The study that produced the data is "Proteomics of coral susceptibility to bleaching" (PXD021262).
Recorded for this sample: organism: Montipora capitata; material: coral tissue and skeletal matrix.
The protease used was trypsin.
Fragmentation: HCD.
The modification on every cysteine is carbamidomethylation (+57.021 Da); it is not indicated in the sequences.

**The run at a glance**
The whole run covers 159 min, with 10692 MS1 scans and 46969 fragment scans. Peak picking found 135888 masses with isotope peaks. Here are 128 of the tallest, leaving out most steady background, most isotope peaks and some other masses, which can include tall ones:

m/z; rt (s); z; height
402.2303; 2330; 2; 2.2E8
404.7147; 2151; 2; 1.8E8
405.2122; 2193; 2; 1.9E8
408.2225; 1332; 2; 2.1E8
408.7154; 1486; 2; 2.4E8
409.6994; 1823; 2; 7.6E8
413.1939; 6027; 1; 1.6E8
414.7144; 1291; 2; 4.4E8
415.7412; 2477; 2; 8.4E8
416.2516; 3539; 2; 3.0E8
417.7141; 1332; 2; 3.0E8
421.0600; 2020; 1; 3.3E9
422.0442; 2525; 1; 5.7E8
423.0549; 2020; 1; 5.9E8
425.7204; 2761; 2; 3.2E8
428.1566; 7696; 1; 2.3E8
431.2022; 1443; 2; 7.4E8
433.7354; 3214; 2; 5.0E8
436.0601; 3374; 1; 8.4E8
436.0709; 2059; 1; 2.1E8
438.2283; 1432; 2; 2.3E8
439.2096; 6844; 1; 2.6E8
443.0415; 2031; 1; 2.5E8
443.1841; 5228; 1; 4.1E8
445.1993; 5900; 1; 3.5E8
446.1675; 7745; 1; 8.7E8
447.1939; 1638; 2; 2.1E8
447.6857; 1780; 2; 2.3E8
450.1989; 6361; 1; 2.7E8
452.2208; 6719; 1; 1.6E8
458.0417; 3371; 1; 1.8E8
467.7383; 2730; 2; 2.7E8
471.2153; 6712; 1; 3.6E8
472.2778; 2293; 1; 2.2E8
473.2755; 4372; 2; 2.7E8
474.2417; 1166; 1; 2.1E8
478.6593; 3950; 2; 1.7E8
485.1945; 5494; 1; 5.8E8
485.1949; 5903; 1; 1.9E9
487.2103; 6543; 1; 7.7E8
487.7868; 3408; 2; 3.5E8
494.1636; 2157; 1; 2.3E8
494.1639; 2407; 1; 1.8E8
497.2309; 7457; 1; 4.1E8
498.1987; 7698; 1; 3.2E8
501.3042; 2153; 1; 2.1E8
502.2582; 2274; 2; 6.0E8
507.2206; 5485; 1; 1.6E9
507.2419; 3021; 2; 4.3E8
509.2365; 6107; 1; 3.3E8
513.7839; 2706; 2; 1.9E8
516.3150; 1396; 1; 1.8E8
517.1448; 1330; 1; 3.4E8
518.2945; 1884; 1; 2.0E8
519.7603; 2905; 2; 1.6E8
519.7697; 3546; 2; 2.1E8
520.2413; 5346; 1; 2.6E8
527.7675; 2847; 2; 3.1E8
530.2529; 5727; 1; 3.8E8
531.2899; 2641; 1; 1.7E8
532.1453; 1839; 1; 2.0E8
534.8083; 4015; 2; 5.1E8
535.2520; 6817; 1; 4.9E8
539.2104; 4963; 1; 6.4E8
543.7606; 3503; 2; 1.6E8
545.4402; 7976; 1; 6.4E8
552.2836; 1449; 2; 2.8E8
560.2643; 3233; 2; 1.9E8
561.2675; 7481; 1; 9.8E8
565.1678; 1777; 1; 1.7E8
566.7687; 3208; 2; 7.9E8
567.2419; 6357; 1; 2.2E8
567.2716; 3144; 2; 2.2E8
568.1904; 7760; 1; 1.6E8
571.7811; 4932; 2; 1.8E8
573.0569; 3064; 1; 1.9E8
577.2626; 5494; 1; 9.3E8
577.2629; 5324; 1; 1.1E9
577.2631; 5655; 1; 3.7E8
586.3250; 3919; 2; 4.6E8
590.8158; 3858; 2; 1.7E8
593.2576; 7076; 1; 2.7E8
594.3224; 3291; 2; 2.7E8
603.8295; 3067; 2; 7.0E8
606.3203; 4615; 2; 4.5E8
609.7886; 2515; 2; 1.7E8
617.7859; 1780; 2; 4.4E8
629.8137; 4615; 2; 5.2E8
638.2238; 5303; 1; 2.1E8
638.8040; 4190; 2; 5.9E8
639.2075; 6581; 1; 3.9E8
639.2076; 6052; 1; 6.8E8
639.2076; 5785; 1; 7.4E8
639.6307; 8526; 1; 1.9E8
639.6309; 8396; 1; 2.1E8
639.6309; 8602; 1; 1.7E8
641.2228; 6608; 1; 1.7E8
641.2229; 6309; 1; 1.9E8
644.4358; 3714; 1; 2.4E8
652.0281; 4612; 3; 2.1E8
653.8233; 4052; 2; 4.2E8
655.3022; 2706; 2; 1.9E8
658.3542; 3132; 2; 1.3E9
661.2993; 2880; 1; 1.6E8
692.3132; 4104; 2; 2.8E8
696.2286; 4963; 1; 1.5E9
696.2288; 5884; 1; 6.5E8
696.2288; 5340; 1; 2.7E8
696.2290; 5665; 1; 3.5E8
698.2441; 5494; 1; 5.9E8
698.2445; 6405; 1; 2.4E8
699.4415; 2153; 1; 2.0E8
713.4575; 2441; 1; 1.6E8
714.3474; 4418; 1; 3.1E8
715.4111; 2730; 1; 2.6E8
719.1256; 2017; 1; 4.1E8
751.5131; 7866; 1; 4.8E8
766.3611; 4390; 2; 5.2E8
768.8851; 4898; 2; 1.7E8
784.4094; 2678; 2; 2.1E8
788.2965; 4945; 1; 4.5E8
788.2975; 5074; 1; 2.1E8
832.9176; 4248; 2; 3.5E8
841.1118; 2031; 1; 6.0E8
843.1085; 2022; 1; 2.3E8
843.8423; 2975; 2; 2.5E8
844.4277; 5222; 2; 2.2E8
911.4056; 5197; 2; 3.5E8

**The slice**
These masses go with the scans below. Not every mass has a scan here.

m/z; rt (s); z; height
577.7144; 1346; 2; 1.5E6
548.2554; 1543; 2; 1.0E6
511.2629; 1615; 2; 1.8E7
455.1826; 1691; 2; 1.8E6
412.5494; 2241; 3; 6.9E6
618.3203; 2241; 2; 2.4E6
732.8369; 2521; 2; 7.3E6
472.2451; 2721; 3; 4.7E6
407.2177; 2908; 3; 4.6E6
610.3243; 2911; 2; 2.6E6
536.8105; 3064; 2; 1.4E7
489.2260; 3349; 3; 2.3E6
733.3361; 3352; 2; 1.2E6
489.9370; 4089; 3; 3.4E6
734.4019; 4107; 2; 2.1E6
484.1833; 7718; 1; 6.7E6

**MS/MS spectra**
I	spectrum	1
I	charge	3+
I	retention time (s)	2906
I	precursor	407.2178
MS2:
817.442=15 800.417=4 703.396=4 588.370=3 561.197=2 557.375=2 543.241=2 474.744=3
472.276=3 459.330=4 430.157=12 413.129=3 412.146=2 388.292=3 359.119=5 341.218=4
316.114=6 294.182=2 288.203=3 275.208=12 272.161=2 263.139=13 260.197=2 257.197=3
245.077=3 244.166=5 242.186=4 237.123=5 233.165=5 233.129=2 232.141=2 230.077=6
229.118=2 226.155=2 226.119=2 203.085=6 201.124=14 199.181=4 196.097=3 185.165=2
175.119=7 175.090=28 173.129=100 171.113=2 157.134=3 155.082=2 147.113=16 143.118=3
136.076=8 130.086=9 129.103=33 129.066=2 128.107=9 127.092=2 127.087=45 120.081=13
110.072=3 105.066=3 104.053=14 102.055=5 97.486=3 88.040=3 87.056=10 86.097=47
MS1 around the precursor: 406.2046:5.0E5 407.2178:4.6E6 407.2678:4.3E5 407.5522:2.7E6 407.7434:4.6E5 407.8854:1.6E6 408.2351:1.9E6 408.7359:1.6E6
Annotated peaks: 147.113: y1 +K, 275.208: y2 +K, 388.292: y3 +I, 459.330: y4 +A, 588.370: y5 +E, 703.396: y6 +D, 817.442: y7 +N, 474.744: y8^2 +M, 201.124: b2 +SI, 272.161: b3 +A, 129.103: y1-18, 130.086: y1-17, 257.197: y2-18, 800.417: y7-17, 173.129: a2, 244.166: a3, 175.090: int AM-28, 203.085: int AM, 230.077: int ND, 242.186: int IK, 245.077: int DE, 316.114: int DEA, 359.119: int NDE, 430.157: int NDEA, 86.097: immonium L/I, 87.056: immonium N, 88.040: immonium D, 102.055: immonium E, 104.053: immonium M
Best match: SIAMNDEAIKK
Confidence: 99%

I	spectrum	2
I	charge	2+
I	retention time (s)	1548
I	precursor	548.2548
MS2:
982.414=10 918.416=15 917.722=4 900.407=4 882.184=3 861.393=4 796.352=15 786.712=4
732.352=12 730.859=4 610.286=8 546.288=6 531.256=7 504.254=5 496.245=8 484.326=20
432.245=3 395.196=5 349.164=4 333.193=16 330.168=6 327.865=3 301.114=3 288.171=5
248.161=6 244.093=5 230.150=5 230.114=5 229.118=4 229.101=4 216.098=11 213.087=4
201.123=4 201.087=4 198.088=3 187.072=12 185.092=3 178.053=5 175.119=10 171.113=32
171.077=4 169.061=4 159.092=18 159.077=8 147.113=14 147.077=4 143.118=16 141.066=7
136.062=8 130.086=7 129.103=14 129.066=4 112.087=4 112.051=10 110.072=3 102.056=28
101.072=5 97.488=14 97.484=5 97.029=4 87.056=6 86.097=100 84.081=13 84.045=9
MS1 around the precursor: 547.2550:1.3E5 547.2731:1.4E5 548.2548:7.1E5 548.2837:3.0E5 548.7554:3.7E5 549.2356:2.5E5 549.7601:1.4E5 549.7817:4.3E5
Annotated peaks: 147.113: y1 +K, 248.161: y2 +T, 395.196: y3 +M[Oxidation], 496.245: y4 +T, 610.286: y5 +N, 796.352: y7 +GE, 982.414: y9 +GE, 171.113: b2 +LG, 129.103: y1-18, 130.086: y1-17, 230.150: y2-18, 432.245: y4-64, 546.288: y5-64, 732.352: y7-64, 861.393: y8-64, 918.416: y9-64, 143.118: a2, 244.093: int GEG, 301.114: int GEN, 84.045: immonium E-18, 84.081: immonium K-17, 86.097: immonium L/I, 87.056: immonium N, 102.056: immonium E
Best match: LGEGENTM[Oxidation]TK
Confidence: 99%

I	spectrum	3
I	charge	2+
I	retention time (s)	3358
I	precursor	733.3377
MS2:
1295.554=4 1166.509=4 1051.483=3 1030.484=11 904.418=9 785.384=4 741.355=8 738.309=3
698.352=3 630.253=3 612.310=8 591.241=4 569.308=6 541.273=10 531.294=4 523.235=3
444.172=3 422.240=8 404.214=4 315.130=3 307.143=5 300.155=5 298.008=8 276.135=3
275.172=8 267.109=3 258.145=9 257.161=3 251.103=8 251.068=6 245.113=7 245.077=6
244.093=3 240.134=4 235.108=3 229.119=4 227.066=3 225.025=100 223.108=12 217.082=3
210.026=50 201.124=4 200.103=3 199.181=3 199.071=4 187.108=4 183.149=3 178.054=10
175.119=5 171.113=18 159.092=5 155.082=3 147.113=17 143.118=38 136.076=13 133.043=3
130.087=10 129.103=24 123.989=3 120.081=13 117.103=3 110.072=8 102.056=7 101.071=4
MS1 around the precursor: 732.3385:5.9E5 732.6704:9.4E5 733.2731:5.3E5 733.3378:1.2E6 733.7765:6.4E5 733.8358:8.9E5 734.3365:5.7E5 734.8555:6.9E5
Annotated peaks: 147.113: y1 +K, 275.172: y3 +GA, 404.214: y4 +E, 541.273: y5 +H, 612.310: y6 +A, 741.355: y7 +E, 904.418: y8 +Y, 1051.483: y9 +F, 1166.509: y10 +D, 1295.554: y11 +E, 171.113: b2 +AV, 300.155: b3 +E, 129.103: y1-18, 130.087: y1-17, 201.124: y2-17, 257.161: y3-18, 258.145: y3-17, 143.118: a2, 102.056: immonium E, 110.072: immonium H, 120.081: immonium F, 136.076: immonium Y
Best match: AVEDFYEAHEGAK
Confidence: 99%

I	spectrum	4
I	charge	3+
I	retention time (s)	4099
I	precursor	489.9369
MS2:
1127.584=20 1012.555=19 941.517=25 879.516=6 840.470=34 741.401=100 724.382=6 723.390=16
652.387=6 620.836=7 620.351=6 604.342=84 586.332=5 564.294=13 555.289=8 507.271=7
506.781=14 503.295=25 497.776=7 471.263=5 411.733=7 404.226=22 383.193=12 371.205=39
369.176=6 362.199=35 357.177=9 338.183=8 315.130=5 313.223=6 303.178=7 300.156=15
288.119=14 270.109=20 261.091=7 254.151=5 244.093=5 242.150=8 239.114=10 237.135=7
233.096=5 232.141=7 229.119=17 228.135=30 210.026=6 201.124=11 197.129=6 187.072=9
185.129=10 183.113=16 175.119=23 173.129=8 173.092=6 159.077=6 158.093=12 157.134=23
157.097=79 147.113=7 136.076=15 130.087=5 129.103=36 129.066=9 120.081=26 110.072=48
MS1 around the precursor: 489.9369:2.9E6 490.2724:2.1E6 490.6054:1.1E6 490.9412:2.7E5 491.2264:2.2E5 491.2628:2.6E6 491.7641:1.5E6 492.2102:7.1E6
Annotated peaks: 175.119: y1 +R, 232.141: y2 +G, 303.178: y3 +A, 404.226: y4 +T, 503.295: y5 +V, 604.342: y6 +T, 741.401: y7 +H, 371.205: y7^2, 840.470: y8 +V, 941.517: y9 +T, 471.263: y9^2, 1012.555: y10 +A, 506.781: y10^2, 1127.584: y11 +D, 564.294: y11^2, 620.836: y12^2 +L, 157.097: b2 +VG, 228.135: b3 +A, 158.093: y1-17, 586.332: y6-18, 723.390: y7-18, 362.199: y7-18^2, 411.733: y8-18^2, 497.776: y10-18^2, 555.289: y11-18^2, 129.103: a2, 129.066: int GA, 157.134: int AL-28, 159.077: int DA-28, 173.092: int AT, 173.129: int TV-28, 183.113: int TV-18, 185.129: int AL, 187.072: int DA, 201.124: int TV, 229.119: int LD, 237.135: int VH, 239.114: int HT, 242.150: int GAL, 270.109: int DAT-18, 288.119: int DAT, 300.156: int ALD, 338.183: int TVH, 357.177: int GALD, 110.072: immonium H
Best match: VGALDATVHTVTAGR
Confidence: 99%

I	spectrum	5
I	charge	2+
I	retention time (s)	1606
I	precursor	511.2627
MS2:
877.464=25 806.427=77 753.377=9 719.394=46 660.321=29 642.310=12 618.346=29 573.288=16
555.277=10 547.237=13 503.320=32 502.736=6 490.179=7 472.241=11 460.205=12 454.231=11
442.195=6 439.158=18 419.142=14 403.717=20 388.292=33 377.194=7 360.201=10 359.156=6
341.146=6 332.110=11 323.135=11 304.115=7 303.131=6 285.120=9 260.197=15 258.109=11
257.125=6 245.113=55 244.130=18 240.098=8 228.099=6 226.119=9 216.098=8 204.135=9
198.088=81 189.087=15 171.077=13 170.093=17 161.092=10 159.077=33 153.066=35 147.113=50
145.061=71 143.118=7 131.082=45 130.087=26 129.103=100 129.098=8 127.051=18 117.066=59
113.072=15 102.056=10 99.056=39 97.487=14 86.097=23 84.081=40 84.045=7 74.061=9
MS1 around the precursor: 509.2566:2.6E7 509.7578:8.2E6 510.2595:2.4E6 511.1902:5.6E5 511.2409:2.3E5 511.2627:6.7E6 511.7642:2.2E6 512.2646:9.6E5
Annotated peaks: 147.113: y1 +K, 260.197: y2 +L, 388.292: y3 +K, 503.320: y4 +D, 618.346: y5 +D, 719.394: y6 +T, 360.201: y6^2, 806.427: y7 +S, 403.717: y7^2, 877.464: y8 +A, 145.061: b2 +GS, 216.098: b3 +A, 303.131: b4 +S, 129.103: y1-18, 130.087: y1-17, 127.051: b2-18, 198.088: b3-18, 285.120: b4-18, 117.066: a2, 131.082: int SA-28, 159.077: int SA, 161.092: int ST-28, 171.077: int ST-18, 189.087: int ST, 244.130: int DK, 304.115: int STD, 332.110: int TDD, 359.156: int DDK, 419.142: int STDD, 460.205: int TDDK, 472.241: int DDKL, 74.061: immonium T, 84.081: immonium K-17, 86.097: immonium L/I
Best match: GSASTDDKLK
Confidence: 99%

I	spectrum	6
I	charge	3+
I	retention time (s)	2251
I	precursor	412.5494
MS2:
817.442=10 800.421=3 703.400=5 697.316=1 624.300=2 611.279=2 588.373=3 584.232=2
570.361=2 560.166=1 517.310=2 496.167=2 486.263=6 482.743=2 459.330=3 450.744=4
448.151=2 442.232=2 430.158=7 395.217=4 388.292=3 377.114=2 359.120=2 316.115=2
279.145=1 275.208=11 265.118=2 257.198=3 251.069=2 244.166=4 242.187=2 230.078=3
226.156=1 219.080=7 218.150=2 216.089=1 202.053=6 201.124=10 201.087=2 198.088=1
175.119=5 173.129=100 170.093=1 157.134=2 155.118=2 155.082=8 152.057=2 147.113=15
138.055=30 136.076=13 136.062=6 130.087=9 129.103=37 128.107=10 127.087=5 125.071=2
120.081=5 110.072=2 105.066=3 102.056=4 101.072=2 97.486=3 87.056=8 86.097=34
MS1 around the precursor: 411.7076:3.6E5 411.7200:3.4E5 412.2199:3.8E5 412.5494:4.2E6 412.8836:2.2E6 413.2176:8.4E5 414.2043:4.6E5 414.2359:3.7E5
Against scan 1, the neutral mass is about 15.99 Da heavier. The peaks in common include scan 1's b2, y1, y2, y3, y4, y5, y6 and y7. Shifted by that mass, divided by the ion's charge: that scan's y8^2 to 482.743.
Annotated peaks: 147.113: y1 +K, 275.208: y2 +K, 388.292: y3 +I, 459.330: y4 +A, 588.373: y5 +E, 703.400: y6 +D, 817.442: y7 +N, 482.743: y8^2 +M[Oxidation], 201.124: b2 +SI, 129.103: y1-18, 130.087: y1-17, 257.198: y2-18, 570.361: y5-18, 800.421: y7-17, 450.744: y8-64^2, 173.129: a2, 244.166: a3, 201.087: int EA, 219.080: int AM[Oxidation], 230.078: int ND, 242.187: int IK, 316.115: int DEA, 359.120: int NDE, 377.114: int M[Oxidation]ND, 430.158: int NDEA, 448.151: int AM[Oxidation]ND, 86.097: immonium L/I, 87.056: immonium N, 102.056: immonium E
Best match: SIAM[Oxidation]NDEAIKK
Confidence: 99%

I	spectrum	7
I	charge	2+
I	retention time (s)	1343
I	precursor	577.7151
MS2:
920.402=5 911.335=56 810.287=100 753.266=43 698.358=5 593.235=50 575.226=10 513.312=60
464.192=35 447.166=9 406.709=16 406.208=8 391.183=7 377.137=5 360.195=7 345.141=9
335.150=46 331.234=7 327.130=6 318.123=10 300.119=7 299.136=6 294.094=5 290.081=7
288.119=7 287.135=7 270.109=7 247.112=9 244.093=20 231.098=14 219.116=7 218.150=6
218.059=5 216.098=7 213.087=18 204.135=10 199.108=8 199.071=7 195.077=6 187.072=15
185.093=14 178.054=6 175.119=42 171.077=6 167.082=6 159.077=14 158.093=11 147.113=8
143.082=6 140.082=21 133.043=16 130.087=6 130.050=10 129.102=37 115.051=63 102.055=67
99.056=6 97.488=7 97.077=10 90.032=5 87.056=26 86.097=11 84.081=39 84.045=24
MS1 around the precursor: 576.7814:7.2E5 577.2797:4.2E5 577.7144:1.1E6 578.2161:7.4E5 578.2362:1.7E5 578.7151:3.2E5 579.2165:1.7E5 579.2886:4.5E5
Annotated peaks: 175.119: y1 +R, 335.150: y2 +C, 464.192: y3 +E, 593.235: y4 +E, 753.266: y5 +C, 377.137: y5^2, 810.287: y6 +G, 911.335: y7 +T, 115.051: b2 +GG, 244.093: b3 +E, 345.141: b4 +T, 158.093: y1-17, 318.123: y2-17, 447.166: y3-17, 575.226: y4-18, 327.130: b4-18, 87.056: a2, 216.098: a3, 159.077: int TG, 187.072: int GE, 213.087: int ET-18, 218.059: int GC, 231.098: int ET, 270.109: int GET-18, 288.119: int GET, 290.081: int CE, 84.045: immonium E-18, 102.055: immonium E, 133.043: immonium C(cam)
Best match: GGETGCEECR
Confidence: 99%

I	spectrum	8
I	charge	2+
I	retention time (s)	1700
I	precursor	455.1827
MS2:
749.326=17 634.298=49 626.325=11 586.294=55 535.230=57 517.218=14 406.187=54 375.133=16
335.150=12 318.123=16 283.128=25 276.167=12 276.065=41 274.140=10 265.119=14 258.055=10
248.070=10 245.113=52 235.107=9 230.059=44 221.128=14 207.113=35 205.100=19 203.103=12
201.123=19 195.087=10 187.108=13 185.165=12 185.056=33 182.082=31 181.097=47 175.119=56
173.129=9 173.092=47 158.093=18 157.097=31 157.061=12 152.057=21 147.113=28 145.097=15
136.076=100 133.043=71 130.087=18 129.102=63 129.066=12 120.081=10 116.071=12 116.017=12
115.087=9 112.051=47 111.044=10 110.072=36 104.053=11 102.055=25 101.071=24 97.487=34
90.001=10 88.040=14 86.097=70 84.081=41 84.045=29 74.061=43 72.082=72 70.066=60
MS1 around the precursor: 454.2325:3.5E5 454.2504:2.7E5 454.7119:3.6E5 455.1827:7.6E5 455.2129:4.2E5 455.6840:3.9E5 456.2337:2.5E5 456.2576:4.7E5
Annotated peaks: 175.119: y1 +R, 335.150: y2 +C, 406.187: y3 +A, 535.230: y4 +E, 634.298: y5 +V, 749.326: y6 +D, 276.065: b2 +CD, 375.133: b3 +V, 158.093: y1-17, 318.123: y2-17, 517.218: y4-18, 258.055: b2-18, 133.043: a1, 248.070: a2, 72.082: immonium V, 84.045: immonium E-18, 88.040: immonium D, 102.055: immonium E
Best match: CDVEACR
Confidence: 99%

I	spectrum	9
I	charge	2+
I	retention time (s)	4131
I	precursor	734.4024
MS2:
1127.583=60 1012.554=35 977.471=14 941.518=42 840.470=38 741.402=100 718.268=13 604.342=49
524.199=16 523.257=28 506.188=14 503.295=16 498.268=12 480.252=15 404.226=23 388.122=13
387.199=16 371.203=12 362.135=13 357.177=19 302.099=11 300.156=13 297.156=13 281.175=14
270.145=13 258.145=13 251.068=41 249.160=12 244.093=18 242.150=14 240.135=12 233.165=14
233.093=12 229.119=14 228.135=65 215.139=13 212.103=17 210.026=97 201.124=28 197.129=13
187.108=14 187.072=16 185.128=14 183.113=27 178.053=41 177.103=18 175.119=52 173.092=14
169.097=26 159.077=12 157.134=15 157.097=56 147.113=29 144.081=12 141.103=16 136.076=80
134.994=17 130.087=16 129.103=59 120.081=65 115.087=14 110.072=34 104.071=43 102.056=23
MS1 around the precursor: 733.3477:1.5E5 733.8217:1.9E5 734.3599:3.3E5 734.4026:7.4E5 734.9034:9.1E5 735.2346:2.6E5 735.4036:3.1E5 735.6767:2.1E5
The same neutral mass as scan 4, in a different charge state. Shared peaks include that scan's y5, y6, y7, y7^2, y8, y9, y10 and y11.
Annotated peaks: 175.119: y1 +R, 404.226: y4 +TAG, 503.295: y5 +V, 604.342: y6 +T, 741.402: y7 +H, 371.203: y7^2, 840.470: y8 +V, 941.518: y9 +T, 1012.554: y10 +A, 1127.583: y11 +D, 157.097: b2 +VG, 228.135: b3 +A, 387.199: y4-17, 498.268: y10-17^2, 129.103: a2, 242.150: int GAL, 300.156: int ALD, 357.177: int GALD, 110.072: immonium H
Best match: VGALDATVHTVTAGR
Confidence: 99%

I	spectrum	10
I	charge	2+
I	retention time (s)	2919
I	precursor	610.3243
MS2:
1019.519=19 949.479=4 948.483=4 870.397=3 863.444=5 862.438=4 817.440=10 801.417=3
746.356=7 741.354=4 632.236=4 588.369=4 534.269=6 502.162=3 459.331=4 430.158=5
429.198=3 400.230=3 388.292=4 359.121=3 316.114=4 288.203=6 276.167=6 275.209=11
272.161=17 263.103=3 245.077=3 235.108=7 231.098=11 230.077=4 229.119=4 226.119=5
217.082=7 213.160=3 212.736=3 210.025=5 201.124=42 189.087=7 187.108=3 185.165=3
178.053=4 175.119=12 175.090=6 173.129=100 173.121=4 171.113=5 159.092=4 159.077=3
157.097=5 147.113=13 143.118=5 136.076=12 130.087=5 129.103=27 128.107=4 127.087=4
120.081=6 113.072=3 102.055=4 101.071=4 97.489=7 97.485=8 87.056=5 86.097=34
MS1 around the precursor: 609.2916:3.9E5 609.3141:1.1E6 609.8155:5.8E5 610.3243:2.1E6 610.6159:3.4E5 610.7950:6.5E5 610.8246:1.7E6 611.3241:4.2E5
The same neutral mass as scan 1, at another charge and at about the same time. Recurring here: that scan's b2, b3, y1, y2, y3, y4, y5 and y7.
Annotated peaks: 147.113: y1 +K, 275.209: y2 +K, 388.292: y3 +I, 459.331: y4 +A, 588.369: y5 +E, 817.440: y7 +ND, 948.483: y8 +M, 1019.519: y9 +A, 201.124: b2 +SI, 272.161: b3 +A, 129.103: y1-18, 130.087: y1-17, 173.129: a2, 217.082: int DE-28, 230.077: int ND, 245.077: int DE, 316.114: int DEA, 359.121: int NDE, 429.198: int DEAI, 430.158: int NDEA, 86.097: immonium L/I, 87.056: immonium N, 102.055: immonium E, 949.479: y8 M+1
Best match: SIAMNDEAIKK
Confidence: 99%

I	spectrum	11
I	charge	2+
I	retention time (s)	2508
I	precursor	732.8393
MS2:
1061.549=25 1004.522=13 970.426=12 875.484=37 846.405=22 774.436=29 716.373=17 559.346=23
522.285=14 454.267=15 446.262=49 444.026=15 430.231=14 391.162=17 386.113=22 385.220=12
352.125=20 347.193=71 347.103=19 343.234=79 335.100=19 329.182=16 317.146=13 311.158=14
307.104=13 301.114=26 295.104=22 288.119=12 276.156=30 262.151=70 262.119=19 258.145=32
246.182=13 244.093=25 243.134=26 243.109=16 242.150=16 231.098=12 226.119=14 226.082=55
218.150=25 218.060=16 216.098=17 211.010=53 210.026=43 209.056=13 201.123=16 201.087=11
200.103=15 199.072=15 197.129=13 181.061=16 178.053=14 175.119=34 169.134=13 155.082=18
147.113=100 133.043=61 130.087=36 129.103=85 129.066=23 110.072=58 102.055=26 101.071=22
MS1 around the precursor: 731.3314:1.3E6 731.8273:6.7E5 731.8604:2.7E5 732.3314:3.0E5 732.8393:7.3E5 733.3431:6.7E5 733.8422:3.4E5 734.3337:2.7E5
Annotated peaks: 147.113: y1 +K, 276.156: y2 +E, 347.193: y3 +A, 446.262: y4 +V, 559.346: y5 +I, 774.436: y7 +SQ, 875.484: y8 +T, 1004.522: y9 +E, 1061.549: y10 +G, 244.093: b2 +EN, 129.103: y1-18, 130.087: y1-17, 258.145: y2-18, 329.182: y3-18, 226.082: b2-18, 386.113: b3-18, 102.055: a1, 216.098: a2, 288.119: int GET, 317.146: int TSQ, 347.103: int CGE, 430.231: int TSQI, 101.071: immonium Q, 133.043: immonium C(cam)
Best match: ENCGETSQIVAEK
Confidence: 99%

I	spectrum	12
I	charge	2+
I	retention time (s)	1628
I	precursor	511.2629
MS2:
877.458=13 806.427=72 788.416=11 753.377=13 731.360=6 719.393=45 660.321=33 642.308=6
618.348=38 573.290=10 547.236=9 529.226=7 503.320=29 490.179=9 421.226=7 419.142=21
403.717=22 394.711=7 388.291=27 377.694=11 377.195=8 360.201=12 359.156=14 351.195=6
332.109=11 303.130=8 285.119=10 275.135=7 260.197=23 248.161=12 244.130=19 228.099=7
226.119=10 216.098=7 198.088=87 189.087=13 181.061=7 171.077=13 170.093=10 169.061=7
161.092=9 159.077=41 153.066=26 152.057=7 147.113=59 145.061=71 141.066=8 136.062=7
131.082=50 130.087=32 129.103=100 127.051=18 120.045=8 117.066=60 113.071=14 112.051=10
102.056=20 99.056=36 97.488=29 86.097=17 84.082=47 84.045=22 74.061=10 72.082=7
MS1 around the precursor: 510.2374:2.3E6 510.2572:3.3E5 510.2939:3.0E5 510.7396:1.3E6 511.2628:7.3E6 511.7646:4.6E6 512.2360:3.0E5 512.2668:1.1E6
Same precursor as scan 5 and at about the same time. Recurring here: that scan's y3, y4, y5, y6, y6^2, y7, y7^2 and y8.
Annotated peaks: 147.113: y1 +K, 260.197: y2 +L, 388.291: y3 +K, 503.320: y4 +D, 618.348: y5 +D, 719.393: y6 +T, 360.201: y6^2, 806.427: y7 +S, 403.717: y7^2, 877.458: y8 +A, 145.061: b2 +GS, 216.098: b3 +A, 303.130: b4 +S, 129.103: y1-18, 130.087: y1-17, 351.195: y6-18^2, 788.416: y7-18, 394.711: y7-18^2, 127.051: b2-18, 198.088: b3-18, 285.119: b4-18, 117.066: a2, 275.135: a4, 131.082: int SA-28, 141.066: int SA-18, 159.077: int SA, 161.092: int ST-28, 171.077: int ST-18, 189.087: int ST, 244.130: int DK, 332.109: int TDD, 359.156: int DDK, 419.142: int STDD, 74.061: immonium T, 84.082: immonium K-17, 86.097: immonium L/I
Best match: GSASTDDKLK
Confidence: 99%

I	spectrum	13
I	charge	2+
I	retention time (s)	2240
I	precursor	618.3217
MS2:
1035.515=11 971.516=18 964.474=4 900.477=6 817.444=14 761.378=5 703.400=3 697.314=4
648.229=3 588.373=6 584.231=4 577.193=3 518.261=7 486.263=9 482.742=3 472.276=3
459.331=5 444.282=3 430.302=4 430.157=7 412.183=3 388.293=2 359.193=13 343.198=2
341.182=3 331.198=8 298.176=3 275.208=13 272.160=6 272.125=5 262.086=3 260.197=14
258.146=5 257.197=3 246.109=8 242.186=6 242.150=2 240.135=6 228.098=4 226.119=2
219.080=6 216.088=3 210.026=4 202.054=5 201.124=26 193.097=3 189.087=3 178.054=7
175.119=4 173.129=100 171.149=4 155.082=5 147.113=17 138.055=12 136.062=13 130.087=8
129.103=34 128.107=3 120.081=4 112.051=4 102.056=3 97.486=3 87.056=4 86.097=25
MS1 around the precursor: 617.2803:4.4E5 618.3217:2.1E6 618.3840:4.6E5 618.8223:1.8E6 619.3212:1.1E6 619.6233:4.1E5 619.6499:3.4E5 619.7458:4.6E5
The same neutral mass as scan 6, at another charge and at about the same time. Shared peaks include scan 6's y1, y2, y3, y4, y5, y6, y7 and y8^2.
Annotated peaks: 147.113: y1 +K, 275.208: y2 +K, 388.293: y3 +I, 459.331: y4 +A, 588.373: y5 +E, 703.400: y6 +D, 817.444: y7 +N, 964.474: y8 +M[Oxidation], 482.742: y8^2, 1035.515: y9 +A, 518.261: y9^2, 201.124: b2 +SI, 272.160: b3 +A, 129.103: y1-18, 130.087: y1-17, 257.197: y2-18, 343.198: y6-18^2, 900.477: y8-64, 971.516: y9-64, 486.263: y9-64^2, 173.129: a2, 219.080: int AM[Oxidation], 242.186: int IK, 262.086: int M[Oxidation]N, 430.157: int NDEA, 86.097: immonium L/I, 87.056: immonium N, 102.056: immonium E
Best match: SIAM[Oxidation]NDEAIKK
Confidence: 99%

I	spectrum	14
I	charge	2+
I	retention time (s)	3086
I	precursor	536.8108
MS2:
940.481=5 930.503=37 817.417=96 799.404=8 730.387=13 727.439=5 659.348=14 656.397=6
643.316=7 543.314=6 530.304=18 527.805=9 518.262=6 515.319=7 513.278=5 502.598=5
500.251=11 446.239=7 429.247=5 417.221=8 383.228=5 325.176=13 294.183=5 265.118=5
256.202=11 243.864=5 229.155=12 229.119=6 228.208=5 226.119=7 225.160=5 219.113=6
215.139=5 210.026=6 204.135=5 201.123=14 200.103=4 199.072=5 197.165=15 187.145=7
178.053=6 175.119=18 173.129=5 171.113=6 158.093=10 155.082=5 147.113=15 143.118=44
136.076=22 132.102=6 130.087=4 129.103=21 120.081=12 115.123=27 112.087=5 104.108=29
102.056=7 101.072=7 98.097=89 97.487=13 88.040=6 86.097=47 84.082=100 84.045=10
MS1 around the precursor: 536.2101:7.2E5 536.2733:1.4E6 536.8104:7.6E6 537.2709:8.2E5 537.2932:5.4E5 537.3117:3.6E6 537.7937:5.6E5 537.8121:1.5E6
Annotated peaks: 175.119: y1 +R, 417.221: y4 +ANG, 530.304: y5 +L, 659.348: y6 +E, 730.387: y7 +A, 817.417: y8 +S, 930.503: y9 +L, 256.202: b2 +K[Methyl]L, 543.314: b5 +SAE, 656.397: b6 +L, 727.439: b7 +A, 158.093: y1-17, 513.278: y5-17, 799.404: y8-18, 115.123: a1, 228.208: a2, 515.319: a5, 527.805: parent-18^2, 84.045: immonium E-18, 86.097: immonium L/I, 102.056: immonium E, 112.087: immonium R-17
Best match: K[Methyl]LSAELANGR
Confidence: 80%
Not ruled out: K[Methyl]LSAEIANGR (10%)

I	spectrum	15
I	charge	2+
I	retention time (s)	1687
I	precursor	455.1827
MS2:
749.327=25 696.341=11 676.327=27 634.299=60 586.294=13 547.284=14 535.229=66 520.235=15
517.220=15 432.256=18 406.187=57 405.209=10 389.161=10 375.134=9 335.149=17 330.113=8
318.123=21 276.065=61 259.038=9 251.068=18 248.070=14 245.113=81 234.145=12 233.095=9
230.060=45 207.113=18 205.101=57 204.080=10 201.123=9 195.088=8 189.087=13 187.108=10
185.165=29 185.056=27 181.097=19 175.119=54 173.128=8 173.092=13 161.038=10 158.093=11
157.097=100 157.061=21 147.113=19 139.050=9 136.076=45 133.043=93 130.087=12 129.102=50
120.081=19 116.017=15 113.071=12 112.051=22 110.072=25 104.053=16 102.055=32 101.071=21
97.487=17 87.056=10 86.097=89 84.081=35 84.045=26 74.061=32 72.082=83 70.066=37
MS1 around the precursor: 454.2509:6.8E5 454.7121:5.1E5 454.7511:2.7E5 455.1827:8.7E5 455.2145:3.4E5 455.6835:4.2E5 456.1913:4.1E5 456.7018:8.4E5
Same precursor as scan 8 and at about the same time. The peaks in common include that scan's b2, b3, y1, y2, y3, y4, y5 and y6.
Annotated peaks: 175.119: y1 +R, 335.149: y2 +C, 406.187: y3 +A, 535.229: y4 +E, 634.299: y5 +V, 749.327: y6 +D, 276.065: b2 +CD, 375.134: b3 +V, 158.093: y1-17, 318.123: y2-17, 389.161: y3-17, 517.220: y4-18, 133.043: a1, 248.070: a2, 72.082: immonium V, 84.045: immonium E-18, 102.055: immonium E
Best match: CDVEACR
Confidence: 99%

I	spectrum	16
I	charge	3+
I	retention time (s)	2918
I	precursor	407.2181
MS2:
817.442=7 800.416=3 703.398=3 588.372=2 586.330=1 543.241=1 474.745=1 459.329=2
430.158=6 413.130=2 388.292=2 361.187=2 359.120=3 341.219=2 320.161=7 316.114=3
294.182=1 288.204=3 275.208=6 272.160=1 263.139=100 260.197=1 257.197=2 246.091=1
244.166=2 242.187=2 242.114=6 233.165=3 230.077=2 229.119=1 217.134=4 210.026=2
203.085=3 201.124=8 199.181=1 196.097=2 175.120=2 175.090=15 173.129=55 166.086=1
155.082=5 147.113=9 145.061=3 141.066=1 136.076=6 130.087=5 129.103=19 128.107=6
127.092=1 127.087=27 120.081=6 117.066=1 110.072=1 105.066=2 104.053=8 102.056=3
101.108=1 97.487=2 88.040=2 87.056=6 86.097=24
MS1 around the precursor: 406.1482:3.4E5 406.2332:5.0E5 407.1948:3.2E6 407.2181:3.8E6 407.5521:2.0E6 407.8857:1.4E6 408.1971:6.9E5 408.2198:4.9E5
Same precursor as scan 1 and at about the same time. Shared peaks include that scan's y1, y2, y3, y4, y5, y6, y7 and y8^2.
Annotated peaks: 147.113: y1 +K, 275.208: y2 +K, 388.292: y3 +I, 459.329: y4 +A, 588.372: y5 +E, 703.398: y6 +D, 817.442: y7 +N, 474.745: y8^2 +M, 201.124: b2 +SI, 272.160: b3 +A, 129.103: y1-18, 130.087: y1-17, 257.197: y2-18, 800.416: y7-17, 173.129: a2, 244.166: a3, 316.114: int DEA, 359.120: int NDE, 430.158: int NDEA, 86.097: immonium L/I, 87.056: immonium N, 88.040: immonium D, 101.108: immonium K, 102.056: immonium E, 104.053: immonium M
Best match: SIAMNDEAIKK
Confidence: 99%

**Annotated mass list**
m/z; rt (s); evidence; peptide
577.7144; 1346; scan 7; GGETGCEECR
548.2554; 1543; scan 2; LGEGENTM[Oxidation]TK
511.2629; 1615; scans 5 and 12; GSASTDDKLK
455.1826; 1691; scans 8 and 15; CDVEACR
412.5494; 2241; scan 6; SIAM[Oxidation]NDEAIKK
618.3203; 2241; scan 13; SIAM[Oxidation]NDEAIKK
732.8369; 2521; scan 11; ENCGETSQIVAEK
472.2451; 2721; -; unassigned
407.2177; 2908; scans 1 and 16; SIAMNDEAIKK
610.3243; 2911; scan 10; SIAMNDEAIKK
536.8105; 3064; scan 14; K[Methyl]LSAELANGR (I or L uncertain)
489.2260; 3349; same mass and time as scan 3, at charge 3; AVEDFYEAHEGAK
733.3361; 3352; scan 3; AVEDFYEAHEGAK
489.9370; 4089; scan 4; VGALDATVHTVTAGR
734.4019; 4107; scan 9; VGALDATVHTVTAGR
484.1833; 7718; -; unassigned